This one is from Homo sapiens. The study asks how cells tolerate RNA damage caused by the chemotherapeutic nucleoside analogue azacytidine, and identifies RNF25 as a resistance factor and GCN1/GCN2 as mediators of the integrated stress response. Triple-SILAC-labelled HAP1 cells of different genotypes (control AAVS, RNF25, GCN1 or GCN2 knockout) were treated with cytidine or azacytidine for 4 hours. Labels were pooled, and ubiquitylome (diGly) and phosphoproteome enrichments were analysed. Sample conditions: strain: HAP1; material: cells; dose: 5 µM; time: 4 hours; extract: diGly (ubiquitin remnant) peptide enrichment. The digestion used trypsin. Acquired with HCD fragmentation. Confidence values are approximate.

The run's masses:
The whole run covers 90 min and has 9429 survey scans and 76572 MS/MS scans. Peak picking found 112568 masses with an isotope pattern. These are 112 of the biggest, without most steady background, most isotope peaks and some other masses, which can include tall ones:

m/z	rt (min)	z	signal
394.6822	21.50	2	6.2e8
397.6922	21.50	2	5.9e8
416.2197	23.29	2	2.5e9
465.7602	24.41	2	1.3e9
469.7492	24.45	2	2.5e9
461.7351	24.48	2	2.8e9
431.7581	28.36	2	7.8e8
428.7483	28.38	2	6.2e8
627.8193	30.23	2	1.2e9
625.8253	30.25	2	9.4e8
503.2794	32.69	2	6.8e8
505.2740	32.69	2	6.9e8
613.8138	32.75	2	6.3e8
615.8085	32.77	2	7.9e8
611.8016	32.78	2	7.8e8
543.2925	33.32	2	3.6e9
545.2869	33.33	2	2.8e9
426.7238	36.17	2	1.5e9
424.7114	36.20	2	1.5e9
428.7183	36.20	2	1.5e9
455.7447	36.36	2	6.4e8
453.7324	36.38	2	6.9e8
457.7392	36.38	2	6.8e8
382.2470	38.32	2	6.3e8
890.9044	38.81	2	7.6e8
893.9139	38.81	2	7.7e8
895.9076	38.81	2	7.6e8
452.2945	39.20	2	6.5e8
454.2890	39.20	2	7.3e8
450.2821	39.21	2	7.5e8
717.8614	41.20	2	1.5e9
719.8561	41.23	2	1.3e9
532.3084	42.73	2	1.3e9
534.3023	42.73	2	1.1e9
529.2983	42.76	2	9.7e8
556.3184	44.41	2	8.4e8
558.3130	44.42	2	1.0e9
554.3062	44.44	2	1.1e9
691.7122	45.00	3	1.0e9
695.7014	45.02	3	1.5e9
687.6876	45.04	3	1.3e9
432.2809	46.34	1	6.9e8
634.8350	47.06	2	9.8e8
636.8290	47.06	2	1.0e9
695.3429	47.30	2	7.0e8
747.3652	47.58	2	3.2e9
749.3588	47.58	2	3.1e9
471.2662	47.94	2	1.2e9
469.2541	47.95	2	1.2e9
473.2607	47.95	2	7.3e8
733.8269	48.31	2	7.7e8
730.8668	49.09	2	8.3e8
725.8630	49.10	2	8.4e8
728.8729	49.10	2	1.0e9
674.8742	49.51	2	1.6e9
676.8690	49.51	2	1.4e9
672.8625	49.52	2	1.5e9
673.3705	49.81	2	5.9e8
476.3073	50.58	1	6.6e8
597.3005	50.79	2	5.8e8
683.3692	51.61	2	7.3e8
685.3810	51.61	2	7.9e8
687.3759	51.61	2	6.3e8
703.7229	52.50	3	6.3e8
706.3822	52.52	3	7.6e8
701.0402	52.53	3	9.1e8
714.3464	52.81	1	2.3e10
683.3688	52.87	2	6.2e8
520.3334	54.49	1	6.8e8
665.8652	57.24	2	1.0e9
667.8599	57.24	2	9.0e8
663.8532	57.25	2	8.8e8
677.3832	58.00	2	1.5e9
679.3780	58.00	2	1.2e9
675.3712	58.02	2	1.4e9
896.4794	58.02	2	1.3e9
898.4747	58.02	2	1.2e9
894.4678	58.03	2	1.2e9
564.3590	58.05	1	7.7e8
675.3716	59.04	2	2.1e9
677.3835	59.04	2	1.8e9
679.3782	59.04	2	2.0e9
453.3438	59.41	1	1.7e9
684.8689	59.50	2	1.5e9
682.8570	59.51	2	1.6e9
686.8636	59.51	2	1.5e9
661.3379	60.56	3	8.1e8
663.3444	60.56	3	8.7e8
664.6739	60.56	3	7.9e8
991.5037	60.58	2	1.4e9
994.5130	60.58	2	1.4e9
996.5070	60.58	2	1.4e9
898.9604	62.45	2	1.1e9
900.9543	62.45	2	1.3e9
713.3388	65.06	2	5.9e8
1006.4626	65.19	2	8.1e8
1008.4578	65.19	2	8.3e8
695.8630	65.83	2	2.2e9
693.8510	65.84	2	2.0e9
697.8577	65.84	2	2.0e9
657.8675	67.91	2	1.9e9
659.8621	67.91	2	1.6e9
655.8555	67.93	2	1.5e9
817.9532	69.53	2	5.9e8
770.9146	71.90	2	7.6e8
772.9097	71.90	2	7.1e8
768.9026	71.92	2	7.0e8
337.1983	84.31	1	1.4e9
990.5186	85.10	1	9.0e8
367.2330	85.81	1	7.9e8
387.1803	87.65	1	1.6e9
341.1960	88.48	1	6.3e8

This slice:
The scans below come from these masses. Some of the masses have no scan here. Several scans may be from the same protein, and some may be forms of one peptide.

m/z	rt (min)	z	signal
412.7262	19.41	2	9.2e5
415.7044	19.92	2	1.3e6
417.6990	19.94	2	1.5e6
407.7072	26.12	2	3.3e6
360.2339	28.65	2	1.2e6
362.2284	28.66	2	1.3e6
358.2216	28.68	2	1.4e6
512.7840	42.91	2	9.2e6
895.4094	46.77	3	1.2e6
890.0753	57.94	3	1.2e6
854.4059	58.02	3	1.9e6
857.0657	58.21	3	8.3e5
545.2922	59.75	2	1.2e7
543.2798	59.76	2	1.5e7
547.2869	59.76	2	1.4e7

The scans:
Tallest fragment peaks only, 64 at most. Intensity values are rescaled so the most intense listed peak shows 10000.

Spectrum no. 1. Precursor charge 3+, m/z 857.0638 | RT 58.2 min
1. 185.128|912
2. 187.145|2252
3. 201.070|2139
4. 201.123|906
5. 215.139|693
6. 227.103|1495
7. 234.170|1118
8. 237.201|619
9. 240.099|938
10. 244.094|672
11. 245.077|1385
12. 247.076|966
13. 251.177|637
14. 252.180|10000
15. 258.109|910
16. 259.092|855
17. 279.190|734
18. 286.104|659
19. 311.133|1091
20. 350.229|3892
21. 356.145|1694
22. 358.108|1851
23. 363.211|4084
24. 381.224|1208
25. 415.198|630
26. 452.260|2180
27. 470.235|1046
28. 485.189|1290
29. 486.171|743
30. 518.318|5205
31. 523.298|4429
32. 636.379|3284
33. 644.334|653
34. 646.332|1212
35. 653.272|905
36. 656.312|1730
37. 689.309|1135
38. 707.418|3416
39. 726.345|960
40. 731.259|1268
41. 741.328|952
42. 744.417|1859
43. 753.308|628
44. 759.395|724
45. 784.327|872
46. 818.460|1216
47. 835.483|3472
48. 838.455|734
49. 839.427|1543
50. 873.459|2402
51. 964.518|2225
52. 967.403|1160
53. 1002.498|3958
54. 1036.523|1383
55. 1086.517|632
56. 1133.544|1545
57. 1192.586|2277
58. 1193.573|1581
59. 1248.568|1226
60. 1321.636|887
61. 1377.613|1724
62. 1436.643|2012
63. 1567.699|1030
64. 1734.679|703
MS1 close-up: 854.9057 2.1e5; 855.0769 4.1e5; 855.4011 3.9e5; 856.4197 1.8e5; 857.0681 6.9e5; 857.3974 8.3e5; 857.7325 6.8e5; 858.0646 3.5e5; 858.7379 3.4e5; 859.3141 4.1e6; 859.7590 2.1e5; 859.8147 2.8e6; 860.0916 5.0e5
Call: K[+8.0142]AAAPAPEEEMDEC[+125.0477]EQALAAEPK[+8.0142] (confidence 90%)
What each peak is: 252.180 is y2 | 518.318 is b6 | 523.298 is y5 | 363.211 is y3-H2O | 1002.498 is b10 | 350.229 is b4 | 835.483 is y8 | 707.418 is y7 | 636.379 is y6 | 873.459 is b9 | 1192.586 is y10 | 964.518 is y9 | 452.260 is y4 | 1436.643 is y12 | 744.417 is b8 | 358.108 is int. EC[+125.0477] | 1377.613 is b13 | 356.145 is int. PEE | 1133.544 is b11 | 227.103 is int. PE | 245.077 is int. DE | 485.189 is int. PEEE | 731.259 is int. PEEEMD | 1248.568 is b12 | 818.460 is y8-NH3 | 381.224 is y3 | 967.403 is b17++ | 689.309 is b13++ | 234.170 is y2-H2O | 1567.699 is y13 | 247.076 is int. MD | 240.099 is int. EQ-H2O | 185.128 is int. AL | 258.109 is int. EQ | 1321.636 is y11 | 259.092 is int. EE | 279.190 is b3 | 215.139 is b5-H2O++

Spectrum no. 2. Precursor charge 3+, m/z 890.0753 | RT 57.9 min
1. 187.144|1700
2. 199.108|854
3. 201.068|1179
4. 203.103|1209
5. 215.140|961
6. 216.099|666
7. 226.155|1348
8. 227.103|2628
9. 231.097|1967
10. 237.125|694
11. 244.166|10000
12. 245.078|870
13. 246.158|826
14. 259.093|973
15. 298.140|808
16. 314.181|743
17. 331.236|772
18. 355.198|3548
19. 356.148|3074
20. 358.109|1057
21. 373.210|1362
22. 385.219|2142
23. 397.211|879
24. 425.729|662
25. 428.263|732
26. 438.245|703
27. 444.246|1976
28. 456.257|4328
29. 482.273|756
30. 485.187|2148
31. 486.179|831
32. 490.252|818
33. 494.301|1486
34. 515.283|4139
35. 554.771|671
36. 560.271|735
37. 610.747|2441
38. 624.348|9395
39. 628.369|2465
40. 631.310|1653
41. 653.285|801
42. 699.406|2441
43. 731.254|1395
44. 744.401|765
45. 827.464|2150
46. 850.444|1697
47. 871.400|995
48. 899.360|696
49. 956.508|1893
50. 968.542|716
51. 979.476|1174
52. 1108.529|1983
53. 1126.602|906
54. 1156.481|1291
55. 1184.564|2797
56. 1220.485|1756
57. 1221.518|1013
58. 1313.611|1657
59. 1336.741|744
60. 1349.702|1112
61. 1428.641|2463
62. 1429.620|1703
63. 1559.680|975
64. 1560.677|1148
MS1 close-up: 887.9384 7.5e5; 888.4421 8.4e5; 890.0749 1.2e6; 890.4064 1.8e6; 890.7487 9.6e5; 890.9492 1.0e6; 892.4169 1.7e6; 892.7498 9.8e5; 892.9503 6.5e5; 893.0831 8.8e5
Call: K[+114.0429]AAAPAPEEEMDEC[+125.0477]EQALAAEPK at M+1 (confidence 90%)
What each peak is: 244.166 is y2 | 624.348 is b6 | 456.257 is b4 | 515.283 is y5 | 355.198 is y3-H2O | 356.148 is int. PEE | 1184.564 is y10 | 227.103 is int. PE | 628.369 is y6 | 1428.641 is y12 | 699.406 is y7 | 827.464 is y8 | 485.187 is int. PEEE | 385.219 is b3 | 1108.529 is b10 | 444.246 is y4 | 231.097 is int. EE-CO | 956.508 is y9 | 850.444 is b8 | 1313.611 is y11 | 731.254 is int. PEEEMD | 373.210 is y3 | 226.155 is y2-H2O | 1560.677 is y13 iso1 | 358.109 is int. EC[+125.0477] | 1559.680 is y13 | 259.093 is int. EE | 245.078 is int. DE | 199.108 is int. PE-CO | 490.252 is b9++ | 298.140 is int. APE | 314.181 is b2 | 428.263 is a4 | 438.245 is b4-H2O | 554.771 is b10++ | 425.729 is b8++

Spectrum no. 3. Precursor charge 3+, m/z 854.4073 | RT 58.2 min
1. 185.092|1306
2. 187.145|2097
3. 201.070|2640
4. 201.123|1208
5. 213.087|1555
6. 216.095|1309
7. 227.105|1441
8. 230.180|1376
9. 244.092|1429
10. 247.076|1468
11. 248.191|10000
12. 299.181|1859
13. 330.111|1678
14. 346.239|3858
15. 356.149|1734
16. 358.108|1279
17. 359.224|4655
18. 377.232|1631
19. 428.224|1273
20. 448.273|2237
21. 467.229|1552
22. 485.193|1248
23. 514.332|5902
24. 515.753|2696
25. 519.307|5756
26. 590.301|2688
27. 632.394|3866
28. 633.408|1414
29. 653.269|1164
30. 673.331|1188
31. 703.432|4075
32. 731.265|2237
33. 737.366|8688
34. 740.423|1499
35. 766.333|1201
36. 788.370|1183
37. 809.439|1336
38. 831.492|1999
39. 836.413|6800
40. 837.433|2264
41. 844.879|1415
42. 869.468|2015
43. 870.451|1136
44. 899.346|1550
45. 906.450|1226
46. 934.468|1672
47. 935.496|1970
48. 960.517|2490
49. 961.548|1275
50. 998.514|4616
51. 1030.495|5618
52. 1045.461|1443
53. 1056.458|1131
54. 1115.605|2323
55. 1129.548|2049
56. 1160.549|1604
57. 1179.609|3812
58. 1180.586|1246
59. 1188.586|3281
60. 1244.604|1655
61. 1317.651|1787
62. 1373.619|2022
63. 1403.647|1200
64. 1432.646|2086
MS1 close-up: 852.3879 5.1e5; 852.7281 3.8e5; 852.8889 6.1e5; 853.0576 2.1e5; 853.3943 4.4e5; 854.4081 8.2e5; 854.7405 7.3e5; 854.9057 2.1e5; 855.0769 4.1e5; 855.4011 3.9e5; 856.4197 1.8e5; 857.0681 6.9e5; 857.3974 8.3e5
Call: K[+4.0251]AAAPAPEEEMDEC[+125.0477]EQALAAEPK[+4.0251] (confidence 90%)
What each peak is: 248.191 is y2 | 514.332 is b6 | 519.307 is y5 | 359.224 is y3-H2O | 998.514 is b10 | 703.432 is y7 | 632.394 is y6 | 346.239 is b4 | 1188.586 is y10 | 960.517 is y9 | 448.273 is y4 | 1432.646 is y12 | 1129.548 is b11 | 1373.619 is b13 | 869.468 is b9 | 831.492 is y8 | 1317.651 is y11 | 356.149 is int. PEE | 330.111 is int. EC[+125.0477]-CO | 377.232 is y3 | 740.423 is b8 | 247.076 is int. MD | 227.105 is int. PE | 230.180 is y2-H2O | 358.108 is int. EC[+125.0477]

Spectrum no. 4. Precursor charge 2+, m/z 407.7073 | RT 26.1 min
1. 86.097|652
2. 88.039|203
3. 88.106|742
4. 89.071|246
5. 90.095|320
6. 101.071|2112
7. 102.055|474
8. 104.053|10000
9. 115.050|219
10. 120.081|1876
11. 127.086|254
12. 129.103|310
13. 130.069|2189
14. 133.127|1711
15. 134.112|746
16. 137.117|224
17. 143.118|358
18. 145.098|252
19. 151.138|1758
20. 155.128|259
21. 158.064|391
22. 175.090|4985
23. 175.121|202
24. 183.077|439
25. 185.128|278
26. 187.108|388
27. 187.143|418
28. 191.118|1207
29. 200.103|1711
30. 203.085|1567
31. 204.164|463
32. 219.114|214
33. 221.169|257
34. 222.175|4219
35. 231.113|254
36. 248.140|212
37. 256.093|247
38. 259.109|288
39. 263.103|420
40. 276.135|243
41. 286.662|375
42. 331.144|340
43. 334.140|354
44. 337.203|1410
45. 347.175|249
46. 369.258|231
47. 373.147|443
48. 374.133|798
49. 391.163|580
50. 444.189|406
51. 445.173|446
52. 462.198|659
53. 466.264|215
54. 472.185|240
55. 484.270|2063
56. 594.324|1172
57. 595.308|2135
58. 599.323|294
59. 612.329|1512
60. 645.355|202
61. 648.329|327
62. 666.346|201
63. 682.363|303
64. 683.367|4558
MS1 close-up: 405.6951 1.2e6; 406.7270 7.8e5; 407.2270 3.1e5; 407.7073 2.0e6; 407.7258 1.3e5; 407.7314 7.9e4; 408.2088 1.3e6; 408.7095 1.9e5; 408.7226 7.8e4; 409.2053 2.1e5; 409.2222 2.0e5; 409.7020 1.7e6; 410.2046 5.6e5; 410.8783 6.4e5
Call: MAQFDAK(+4.03) (confidence 99%)
What each peak is: 104.053 is M immonium | 175.090 is a2 | 683.367 is y6 | 222.175 is y2 | 595.308 is y5-NH3 | 101.071 is Q immonium | 484.270 is y4 | 120.081 is F immonium | 151.138 is y1 | 133.127 is y1-H2O | 200.103 is int. AQ | 203.085 is b2 | 612.329 is y5 | 337.203 is y3 | 594.324 is y5-H2O | 134.112 is y1-NH3 | 462.198 is int. AQFD | 391.163 is int. QFD | 204.164 is y2-H2O | 263.103 is int. FD | 334.140 is int. FDA | 331.144 is b3 | 347.175 is int. AQF | 276.135 is int. QF | 466.264 is y4-H2O | 248.140 is int. QF-CO | 88.039 is D immonium | 666.346 is y6-NH3

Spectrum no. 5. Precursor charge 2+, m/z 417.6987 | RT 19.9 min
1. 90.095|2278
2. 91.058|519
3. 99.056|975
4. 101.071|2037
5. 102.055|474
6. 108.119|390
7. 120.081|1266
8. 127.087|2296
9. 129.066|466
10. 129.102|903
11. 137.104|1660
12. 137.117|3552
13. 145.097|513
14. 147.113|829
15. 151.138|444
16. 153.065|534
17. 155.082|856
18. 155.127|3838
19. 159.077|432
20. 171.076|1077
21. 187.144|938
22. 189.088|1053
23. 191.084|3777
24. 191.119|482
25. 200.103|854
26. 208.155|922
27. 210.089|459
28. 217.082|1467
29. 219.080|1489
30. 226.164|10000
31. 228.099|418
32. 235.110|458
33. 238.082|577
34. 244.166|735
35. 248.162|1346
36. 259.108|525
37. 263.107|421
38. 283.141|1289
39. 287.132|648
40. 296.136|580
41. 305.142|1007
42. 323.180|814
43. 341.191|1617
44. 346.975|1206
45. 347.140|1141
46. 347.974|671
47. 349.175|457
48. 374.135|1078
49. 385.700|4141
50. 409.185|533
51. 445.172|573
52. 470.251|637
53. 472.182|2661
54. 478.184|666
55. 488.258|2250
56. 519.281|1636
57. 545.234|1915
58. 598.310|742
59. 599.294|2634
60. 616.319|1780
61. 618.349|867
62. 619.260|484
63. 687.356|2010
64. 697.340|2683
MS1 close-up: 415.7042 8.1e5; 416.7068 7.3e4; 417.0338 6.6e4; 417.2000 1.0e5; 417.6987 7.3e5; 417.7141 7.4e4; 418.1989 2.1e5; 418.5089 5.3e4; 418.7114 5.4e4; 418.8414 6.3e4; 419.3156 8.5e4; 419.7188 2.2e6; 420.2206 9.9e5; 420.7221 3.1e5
Call: M(+15.99)AQFDAK(+8.01) (confidence 99%)
What each peak is: 226.164 is y2 | 385.700 is p-CH4SO++ | 155.127 is y1 | 191.084 is a2 | 137.117 is y1-H2O | 599.294 is y5-NH3 | 488.258 is y4 | 101.071 is Q immonium | 687.356 is y6 | 545.234 is b5-CH4SO | 616.319 is y5 | 341.191 is y3 | 219.080 is b2 | 283.141 is b3-CH4SO | 120.081 is F immonium | 347.140 is b3 | 208.155 is y2-H2O | 155.082 is b2-CH4SO | 323.180 is y3-H2O | 598.310 is y5-H2O | 470.251 is y4-H2O | 409.185 is p-NH3++

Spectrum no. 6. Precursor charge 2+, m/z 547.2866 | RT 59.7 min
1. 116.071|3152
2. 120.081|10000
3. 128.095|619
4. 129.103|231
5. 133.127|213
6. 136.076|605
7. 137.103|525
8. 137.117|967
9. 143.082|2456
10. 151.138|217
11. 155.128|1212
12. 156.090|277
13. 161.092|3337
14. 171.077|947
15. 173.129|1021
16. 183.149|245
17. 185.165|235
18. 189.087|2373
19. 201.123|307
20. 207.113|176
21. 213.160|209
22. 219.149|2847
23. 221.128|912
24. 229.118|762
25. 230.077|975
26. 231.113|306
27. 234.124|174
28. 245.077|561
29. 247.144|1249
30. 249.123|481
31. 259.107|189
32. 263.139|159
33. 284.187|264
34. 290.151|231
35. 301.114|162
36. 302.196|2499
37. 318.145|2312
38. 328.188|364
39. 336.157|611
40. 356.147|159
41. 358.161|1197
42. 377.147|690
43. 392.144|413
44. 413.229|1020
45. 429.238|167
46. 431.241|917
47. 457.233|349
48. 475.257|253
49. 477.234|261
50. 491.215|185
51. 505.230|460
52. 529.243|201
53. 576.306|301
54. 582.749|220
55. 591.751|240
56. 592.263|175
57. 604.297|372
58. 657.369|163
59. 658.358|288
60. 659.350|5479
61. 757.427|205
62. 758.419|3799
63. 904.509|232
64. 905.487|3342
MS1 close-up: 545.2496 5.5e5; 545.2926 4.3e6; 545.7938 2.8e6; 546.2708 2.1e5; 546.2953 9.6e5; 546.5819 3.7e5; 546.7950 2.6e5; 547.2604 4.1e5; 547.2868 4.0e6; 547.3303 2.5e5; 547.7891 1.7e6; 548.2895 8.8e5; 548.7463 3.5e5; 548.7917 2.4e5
Call: STFVLDEFK(+8.01) (confidence 99%)
What each peak is: 120.081 is F immonium | 659.350 is y5 | 758.419 is y6 | 905.487 is y7 | 161.092 is a2 | 219.149 is int. FV-CO | 302.196 is y2 | 189.087 is b2 | 318.145 is b3-H2O | 247.144 is int. FV | 155.128 is y1 | 358.161 is int. LDE | 413.229 is y3-H2O | 137.117 is y1-H2O | 171.077 is b2-H2O | 431.241 is y3 | 221.128 is int. TF-CO | 229.118 is int. LD | 336.157 is b3 | 245.077 is int. DE | 249.123 is int. TF | 505.230 is int. LDEF | 392.144 is int. DEF | 328.188 is int. VLD | 457.233 is int. VLDE | 201.123 is int. LD-CO | 231.113 is int. TF-H2O | 284.187 is y2-H2O | 475.257 is int. FVLD | 185.165 is int. VL-CO | 213.160 is int. VL | 529.243 is y4-NH3

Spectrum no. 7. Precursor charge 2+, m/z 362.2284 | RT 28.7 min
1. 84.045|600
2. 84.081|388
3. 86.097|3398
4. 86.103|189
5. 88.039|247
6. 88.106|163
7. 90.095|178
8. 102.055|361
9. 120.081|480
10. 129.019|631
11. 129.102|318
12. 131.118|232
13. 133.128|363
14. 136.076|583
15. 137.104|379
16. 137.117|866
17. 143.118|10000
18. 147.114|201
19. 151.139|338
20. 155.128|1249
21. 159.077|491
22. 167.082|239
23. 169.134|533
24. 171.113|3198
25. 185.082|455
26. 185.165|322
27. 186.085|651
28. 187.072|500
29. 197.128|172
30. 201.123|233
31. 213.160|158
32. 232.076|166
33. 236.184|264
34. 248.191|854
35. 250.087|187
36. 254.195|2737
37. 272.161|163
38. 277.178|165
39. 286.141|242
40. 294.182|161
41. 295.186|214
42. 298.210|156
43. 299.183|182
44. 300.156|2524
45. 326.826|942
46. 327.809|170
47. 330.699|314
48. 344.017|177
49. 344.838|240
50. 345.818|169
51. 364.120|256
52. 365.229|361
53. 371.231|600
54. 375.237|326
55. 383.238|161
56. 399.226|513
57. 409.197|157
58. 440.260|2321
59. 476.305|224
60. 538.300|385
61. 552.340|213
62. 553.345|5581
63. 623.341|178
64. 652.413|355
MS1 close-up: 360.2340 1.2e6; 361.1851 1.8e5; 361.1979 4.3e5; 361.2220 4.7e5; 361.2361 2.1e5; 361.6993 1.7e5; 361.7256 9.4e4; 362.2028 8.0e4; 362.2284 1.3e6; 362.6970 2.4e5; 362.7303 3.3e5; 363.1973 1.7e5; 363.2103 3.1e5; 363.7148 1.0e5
Call: AVLGEVK(+8.01) (confidence 99%)
What each peak is: 143.118 is a2 | 553.345 is y5 | 86.097 is L/I immonium | 171.113 is b2 | 254.195 is y2 | 300.156 is int. LGE | 440.260 is y4 | 155.128 is y1 | 137.117 is y1-H2O | 84.045 is E-H2O immonium | 399.226 is int. VLGE | 187.072 is int. GE | 159.077 is int. GE-CO | 102.055 is E immonium | 365.229 is y3-H2O | 652.413 is y6 | 185.165 is int. VL-CO | 236.184 is y2-H2O | 286.141 is int. GEV | 277.178 is y5++ | 383.238 is y3 | 213.160 is int. VL

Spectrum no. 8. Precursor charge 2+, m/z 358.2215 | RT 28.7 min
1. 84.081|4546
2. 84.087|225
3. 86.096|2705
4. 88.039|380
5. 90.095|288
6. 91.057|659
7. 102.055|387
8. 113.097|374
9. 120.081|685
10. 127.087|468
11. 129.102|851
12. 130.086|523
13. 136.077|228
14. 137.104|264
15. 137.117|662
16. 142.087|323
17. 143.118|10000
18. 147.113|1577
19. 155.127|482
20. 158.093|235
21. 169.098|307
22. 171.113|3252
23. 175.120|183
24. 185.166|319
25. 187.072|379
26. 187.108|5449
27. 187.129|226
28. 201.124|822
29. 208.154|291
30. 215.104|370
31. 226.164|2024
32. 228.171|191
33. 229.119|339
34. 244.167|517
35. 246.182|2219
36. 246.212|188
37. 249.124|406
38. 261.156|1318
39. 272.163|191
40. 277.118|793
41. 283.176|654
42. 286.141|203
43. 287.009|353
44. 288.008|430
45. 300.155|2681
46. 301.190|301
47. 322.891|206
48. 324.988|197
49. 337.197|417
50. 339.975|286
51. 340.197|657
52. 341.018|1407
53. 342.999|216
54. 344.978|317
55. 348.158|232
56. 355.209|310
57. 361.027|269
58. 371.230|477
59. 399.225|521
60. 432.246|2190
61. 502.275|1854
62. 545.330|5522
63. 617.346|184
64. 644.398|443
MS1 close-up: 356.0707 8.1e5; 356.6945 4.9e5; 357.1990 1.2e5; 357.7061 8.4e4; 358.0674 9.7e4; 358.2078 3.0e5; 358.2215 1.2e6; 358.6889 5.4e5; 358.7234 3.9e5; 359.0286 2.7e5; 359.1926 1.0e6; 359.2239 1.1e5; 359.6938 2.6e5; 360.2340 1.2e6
Compared with scan 7, this peptide measures about 8.01 Da lighter. Shared peaks include scan 7's b2. Shifted by that mass: that scan's y1 to 147.113, y2 to 246.182, y4 to 432.246, y5 to 545.330, y6 to 644.398.
Call: AVLGEVK (confidence 80%)
What each peak is: 143.118 is a2 | 545.330 is y5 | 84.081 is K-NH3 immonium | 171.113 is b2 | 86.096 is L/I immonium | 300.155 is int. LGE | 246.182 is y2 | 432.246 is y4 | 147.113 is y1 | 129.102 is y1-H2O | 201.124 is int. EV-CO | 130.086 is y1-NH3 | 399.225 is int. VLGE | 644.398 is y6 | 102.055 is E immonium | 187.072 is int. GE | 229.119 is int. EV | 286.141 is int. GEV | 228.171 is y2-H2O

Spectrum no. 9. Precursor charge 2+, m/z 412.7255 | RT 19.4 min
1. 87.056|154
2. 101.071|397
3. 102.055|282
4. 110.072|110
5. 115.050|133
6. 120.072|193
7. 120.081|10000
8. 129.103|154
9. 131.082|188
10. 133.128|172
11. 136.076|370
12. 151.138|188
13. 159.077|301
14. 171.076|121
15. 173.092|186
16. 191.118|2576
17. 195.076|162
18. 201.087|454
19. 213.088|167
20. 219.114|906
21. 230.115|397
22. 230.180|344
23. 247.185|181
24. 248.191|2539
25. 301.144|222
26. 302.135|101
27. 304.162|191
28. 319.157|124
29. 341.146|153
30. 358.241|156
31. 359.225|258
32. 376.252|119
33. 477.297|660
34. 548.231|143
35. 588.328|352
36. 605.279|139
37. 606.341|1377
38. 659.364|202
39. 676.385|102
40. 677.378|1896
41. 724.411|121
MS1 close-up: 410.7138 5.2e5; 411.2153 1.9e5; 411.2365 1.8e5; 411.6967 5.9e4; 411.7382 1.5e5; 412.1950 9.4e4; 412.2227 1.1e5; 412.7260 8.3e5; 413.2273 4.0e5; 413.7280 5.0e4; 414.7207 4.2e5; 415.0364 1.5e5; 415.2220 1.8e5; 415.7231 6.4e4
Call: FAETQPK(+4.03) (confidence 99%)
What each peak is: 120.081 is F immonium | 191.118 is a2 | 248.191 is y2 | 677.378 is y6 | 606.341 is y5 | 219.114 is b2 | 477.297 is y4 | 201.087 is int. AE | 101.071 is Q immonium | 230.115 is int. TQ | 588.328 is y5-H2O | 230.180 is y2-H2O | 102.055 is E immonium | 359.225 is y3-NH3 | 659.364 is y6-H2O | 151.138 is y1 | 173.092 is int. AE-CO | 133.128 is y1-H2O | 358.241 is y3-H2O | 376.252 is y3 | 302.135 is int. AET

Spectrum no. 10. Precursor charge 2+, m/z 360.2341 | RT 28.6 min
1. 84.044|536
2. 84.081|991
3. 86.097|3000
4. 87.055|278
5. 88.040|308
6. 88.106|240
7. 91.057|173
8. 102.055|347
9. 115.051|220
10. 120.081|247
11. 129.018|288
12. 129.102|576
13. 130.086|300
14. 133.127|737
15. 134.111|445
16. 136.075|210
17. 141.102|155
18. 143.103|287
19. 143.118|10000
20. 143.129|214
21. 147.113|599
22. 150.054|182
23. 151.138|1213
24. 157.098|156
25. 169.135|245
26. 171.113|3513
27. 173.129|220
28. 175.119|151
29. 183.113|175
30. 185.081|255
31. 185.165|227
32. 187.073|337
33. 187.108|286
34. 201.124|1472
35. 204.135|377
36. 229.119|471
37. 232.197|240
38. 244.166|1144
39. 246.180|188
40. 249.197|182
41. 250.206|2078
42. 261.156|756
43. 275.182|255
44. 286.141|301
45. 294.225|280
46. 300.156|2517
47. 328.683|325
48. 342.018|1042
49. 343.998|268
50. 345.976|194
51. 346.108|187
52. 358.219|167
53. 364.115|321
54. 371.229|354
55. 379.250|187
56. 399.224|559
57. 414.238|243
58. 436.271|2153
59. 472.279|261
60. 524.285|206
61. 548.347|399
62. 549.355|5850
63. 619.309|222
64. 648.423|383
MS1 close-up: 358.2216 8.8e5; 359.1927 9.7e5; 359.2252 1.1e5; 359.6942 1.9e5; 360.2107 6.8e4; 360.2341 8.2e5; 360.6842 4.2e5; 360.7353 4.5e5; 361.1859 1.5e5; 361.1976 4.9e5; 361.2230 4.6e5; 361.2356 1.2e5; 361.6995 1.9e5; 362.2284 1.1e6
Compared with scan 7, the neutral mass is about 3.99 Da lighter. Shared peaks include that scan's b2. Shifted by that mass: that scan's y1 to 151.138, y2 to 250.206, y3 to 379.250, y4 to 436.271, y5 to 549.355.
Call: AVLGEVK(+4.03) (confidence 99%)
What each peak is: 143.118 is a2 | 549.355 is y5 | 171.113 is b2 | 86.097 is L/I immonium | 300.156 is int. LGE | 436.271 is y4 | 250.206 is y2 | 201.124 is int. EV-CO | 151.138 is y1 | 133.127 is y1-H2O | 399.224 is int. VLGE | 84.044 is E-H2O immonium | 229.119 is int. EV | 134.111 is y1-NH3 | 648.423 is y6 | 102.055 is E immonium | 187.073 is int. GE | 286.141 is int. GEV | 275.182 is y5++ | 232.197 is y2-H2O | 379.250 is y3

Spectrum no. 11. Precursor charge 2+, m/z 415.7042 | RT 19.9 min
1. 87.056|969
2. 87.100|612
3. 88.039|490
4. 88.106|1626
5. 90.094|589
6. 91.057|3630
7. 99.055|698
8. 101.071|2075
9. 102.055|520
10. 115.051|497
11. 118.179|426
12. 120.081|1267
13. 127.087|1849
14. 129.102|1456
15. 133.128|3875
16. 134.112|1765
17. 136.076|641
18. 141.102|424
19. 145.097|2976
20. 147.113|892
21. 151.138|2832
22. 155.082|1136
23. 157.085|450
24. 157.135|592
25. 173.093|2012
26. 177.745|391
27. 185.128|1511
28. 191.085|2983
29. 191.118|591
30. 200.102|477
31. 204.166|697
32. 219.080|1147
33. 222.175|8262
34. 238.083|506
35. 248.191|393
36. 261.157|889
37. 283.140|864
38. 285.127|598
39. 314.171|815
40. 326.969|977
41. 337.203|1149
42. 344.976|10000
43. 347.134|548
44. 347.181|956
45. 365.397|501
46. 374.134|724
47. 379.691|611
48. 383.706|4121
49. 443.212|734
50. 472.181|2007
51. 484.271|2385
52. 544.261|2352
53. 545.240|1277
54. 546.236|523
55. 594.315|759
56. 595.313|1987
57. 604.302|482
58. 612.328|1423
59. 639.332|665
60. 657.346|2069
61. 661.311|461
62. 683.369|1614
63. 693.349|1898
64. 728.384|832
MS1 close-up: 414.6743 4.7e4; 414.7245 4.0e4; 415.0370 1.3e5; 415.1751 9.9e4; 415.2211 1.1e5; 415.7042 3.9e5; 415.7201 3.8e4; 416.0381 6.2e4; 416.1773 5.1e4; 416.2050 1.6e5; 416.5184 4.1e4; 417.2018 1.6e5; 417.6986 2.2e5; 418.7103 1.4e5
Against scan 4, the neutral mass is about 15.99 Da heavier. The peaks in common include scan 4's y1, y2, y3, y4, y5 and y6. Shifted by that mass: scan 4's b2 to 219.080.
Call: M(+15.99)AQFDAK(+4.03) (confidence 99%)
What each peak is: 222.175 is y2 | 383.706 is p-CH4SO++ | 133.128 is y1-H2O | 191.085 is a2 | 151.138 is y1 | 484.271 is y4 | 101.071 is Q immonium | 134.112 is y1-NH3 | 683.369 is y6 | 612.328 is y5 | 545.240 is b5-CH4SO | 120.081 is F immonium | 337.203 is y3 | 219.080 is b2 | 155.082 is b2-CH4SO | 283.140 is b3-CH4SO | 594.315 is y5-H2O | 204.166 is y2-H2O | 88.039 is D immonium

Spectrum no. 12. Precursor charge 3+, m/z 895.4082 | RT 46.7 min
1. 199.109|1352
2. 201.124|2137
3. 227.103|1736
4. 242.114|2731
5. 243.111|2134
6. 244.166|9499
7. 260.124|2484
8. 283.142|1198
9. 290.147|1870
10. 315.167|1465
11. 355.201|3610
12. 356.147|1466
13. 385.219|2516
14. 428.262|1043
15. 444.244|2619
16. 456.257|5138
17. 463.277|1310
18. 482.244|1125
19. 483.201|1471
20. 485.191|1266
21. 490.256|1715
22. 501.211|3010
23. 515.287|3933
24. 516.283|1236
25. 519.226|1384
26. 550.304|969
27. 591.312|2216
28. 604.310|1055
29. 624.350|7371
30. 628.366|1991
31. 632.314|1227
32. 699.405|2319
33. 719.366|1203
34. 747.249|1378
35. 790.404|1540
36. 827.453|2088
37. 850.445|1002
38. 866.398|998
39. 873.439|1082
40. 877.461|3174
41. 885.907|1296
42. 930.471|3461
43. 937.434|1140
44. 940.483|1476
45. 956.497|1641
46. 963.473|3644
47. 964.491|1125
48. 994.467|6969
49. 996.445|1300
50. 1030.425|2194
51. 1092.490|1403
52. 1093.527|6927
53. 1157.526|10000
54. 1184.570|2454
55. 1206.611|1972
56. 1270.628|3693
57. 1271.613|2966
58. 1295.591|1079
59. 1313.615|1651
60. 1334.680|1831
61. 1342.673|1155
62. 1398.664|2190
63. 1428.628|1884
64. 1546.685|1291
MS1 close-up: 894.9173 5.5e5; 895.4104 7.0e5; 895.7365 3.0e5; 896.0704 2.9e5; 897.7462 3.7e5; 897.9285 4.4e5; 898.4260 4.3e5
Call: K[+114.0429]AAAPAPEEEM[+15.9949]DEC[+125.0477]EQALAAEPK at M+1 (confidence 90%)
What each peak is: 244.166 is y2 | 624.350 is b6 | 456.257 is b4 | 515.287 is y5 | 355.201 is y3-H2O | 444.244 is y4 | 385.219 is b3 | 1184.570 is y10 | 699.405 is y7 | 1030.425 is y17++ | 827.453 is y8 | 628.366 is y6 | 1428.628 is y12 | 1313.615 is y11 | 956.497 is y9 | 356.147 is int. PEE | 747.249 is int. PEEEM[+15.9949]D | 485.191 is int. PEEE | 1295.591 is y11-H2O | 428.262 is a4 | 850.445 is b8

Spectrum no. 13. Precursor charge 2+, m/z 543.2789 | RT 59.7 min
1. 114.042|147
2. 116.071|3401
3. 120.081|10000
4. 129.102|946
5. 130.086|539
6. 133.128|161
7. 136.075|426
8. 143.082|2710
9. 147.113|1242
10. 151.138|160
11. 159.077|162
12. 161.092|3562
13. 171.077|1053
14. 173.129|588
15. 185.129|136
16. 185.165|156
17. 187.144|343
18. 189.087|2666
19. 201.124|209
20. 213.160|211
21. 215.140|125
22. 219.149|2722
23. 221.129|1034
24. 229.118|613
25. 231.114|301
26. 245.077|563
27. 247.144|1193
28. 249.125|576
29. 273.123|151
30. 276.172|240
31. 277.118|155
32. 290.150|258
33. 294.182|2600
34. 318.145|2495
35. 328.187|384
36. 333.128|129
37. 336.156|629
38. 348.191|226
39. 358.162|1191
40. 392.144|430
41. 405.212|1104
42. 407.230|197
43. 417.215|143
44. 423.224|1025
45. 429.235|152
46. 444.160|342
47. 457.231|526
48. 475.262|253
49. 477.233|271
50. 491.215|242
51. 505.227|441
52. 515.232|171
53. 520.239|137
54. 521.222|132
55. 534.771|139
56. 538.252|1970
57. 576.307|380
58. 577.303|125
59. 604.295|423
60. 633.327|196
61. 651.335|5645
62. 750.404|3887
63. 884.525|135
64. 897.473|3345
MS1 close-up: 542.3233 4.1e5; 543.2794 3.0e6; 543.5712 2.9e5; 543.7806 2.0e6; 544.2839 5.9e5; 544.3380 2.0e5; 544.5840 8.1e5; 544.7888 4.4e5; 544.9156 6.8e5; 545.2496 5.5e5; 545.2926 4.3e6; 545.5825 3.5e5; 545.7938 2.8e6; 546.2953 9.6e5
Compared with scan 6, the neutral mass is about 8.02 Da lighter. The peaks in common include scan 6's b2 and b3. Shifted by that mass: scan 6's y1 to 147.113, y2 to 294.182, y3 to 423.224, y5 to 651.335, y6 to 750.404.
Call: STFVLDEFK (confidence 99%)
What each peak is: 120.081 is F immonium | 651.335 is y5 | 750.404 is y6 | 161.092 is a2 | 897.473 is y7 | 219.149 is int. FV-CO | 189.087 is b2 | 294.182 is y2 | 318.145 is b3-H2O | 538.252 is y4 | 147.113 is y1 | 247.144 is int. FV | 358.162 is int. LDE | 405.212 is y3-H2O | 171.077 is b2-H2O | 221.129 is int. TF-CO | 423.224 is y3 | 129.102 is y1-H2O | 336.156 is b3 | 229.118 is int. LD | 249.125 is int. TF | 245.077 is int. DE | 130.086 is y1-NH3 | 457.231 is int. VLDE | 505.227 is int. LDEF | 392.144 is int. DEF | 328.187 is int. VLD | 231.114 is int. TF-H2O | 276.172 is y2-H2O | 348.191 is int. TFV | 213.160 is int. VL | 201.124 is int. LD-CO | 633.327 is y5-H2O | 185.165 is int. VL-CO | 277.118 is int. EF | 417.215 is b4-H2O | 534.771 is p-NH3++ | 520.239 is y4-H2O | 521.222 is y4-NH3

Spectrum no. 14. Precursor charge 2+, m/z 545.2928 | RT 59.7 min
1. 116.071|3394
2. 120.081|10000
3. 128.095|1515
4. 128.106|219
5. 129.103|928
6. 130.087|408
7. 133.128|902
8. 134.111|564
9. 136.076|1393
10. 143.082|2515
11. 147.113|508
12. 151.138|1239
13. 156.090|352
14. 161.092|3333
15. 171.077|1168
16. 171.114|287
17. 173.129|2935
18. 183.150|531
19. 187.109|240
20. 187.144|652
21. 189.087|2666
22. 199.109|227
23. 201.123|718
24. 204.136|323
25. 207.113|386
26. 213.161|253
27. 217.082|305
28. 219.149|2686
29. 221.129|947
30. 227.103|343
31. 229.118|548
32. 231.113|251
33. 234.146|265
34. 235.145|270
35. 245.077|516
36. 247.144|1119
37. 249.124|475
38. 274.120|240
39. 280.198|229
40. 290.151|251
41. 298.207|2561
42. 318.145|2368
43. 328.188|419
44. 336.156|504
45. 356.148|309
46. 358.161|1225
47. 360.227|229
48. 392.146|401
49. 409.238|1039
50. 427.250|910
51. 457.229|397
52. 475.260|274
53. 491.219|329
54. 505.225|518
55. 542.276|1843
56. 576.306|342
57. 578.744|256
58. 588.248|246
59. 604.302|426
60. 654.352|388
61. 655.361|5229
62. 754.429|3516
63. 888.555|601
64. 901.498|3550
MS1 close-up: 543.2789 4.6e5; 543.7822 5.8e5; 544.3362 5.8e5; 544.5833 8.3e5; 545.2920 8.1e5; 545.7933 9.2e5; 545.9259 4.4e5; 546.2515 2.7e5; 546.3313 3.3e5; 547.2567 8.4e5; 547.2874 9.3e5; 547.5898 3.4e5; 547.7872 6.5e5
Compared with scan 13, this peptide measures about 4.03 Da heavier. Shared peaks include scan 13's b2 and b3. Shifted by that mass: that scan's y1 to 151.138, y2 to 298.207, y3 to 427.250, y4 to 542.276, y5 to 655.361.
Call: STFVLDEFK(+4.03) (confidence 99%)
What each peak is: 120.081 is F immonium | 655.361 is y5 | 901.498 is y7 | 754.429 is y6 | 161.092 is a2 | 219.149 is int. FV-CO | 189.087 is b2 | 298.207 is y2 | 318.145 is b3-H2O | 542.276 is y4 | 151.138 is y1 | 358.161 is int. LDE | 171.077 is b2-H2O | 247.144 is int. FV | 409.238 is y3-H2O | 221.129 is int. TF-CO | 427.250 is y3 | 133.128 is y1-H2O | 201.123 is int. LD-CO | 134.111 is y1-NH3 | 229.118 is int. LD | 245.077 is int. DE | 336.156 is b3 | 249.124 is int. TF | 328.188 is y5++ | 392.146 is int. DEF | 457.229 is int. VLDE | 217.082 is int. DE-CO | 213.161 is int. VL | 231.113 is int. TF-H2O | 280.198 is y2-H2O | 360.227 is int. FVL

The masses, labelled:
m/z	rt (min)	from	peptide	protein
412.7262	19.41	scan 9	FAETQPK(+4.03)	EEF1G
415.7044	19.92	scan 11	M(+15.99)AQFDAK(+4.03)	EEF1G
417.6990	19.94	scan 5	M(+15.99)AQFDAK(+8.01)	EEF1G
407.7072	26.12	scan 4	MAQFDAK(+4.03)	EEF1G
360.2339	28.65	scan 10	AVLGEVK(+4.03)	EEF1G
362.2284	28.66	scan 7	AVLGEVK(+8.01)	EEF1G
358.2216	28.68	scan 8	AVLGEVK (uncertain)	EEF1G, if the peptide is right
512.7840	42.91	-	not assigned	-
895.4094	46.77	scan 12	K[+114.0429]AAAPAPEEEM[+15.9949]DEC[+125.0477]EQALAAEPK at M+1	EEF1G
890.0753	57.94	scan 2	K[+114.0429]AAAPAPEEEMDEC[+125.0477]EQALAAEPK at M+1	EEF1G
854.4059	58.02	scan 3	K[+4.0251]AAAPAPEEEMDEC[+125.0477]EQALAAEPK[+4.0251]	EEF1G
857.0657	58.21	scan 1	K[+8.0142]AAAPAPEEEMDEC[+125.0477]EQALAAEPK[+8.0142]	EEF1G
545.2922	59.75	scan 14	STFVLDEFK(+4.03)	EEF1G
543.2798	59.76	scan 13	STFVLDEFK	EEF1G
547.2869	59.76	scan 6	STFVLDEFK(+8.01)	EEF1G

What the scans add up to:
- Scans 1, 2, 3, 4, 5, 6, 7, 9, 10, 11, 12, 13 and 14: 5 peptides of Elongation factor 1-gamma (EEF1G, P26641). These scans cover residues 202-208, 213-219, 221-227, 253-275 and 286-294 of its 437 residues. Scan 8 may belong here too.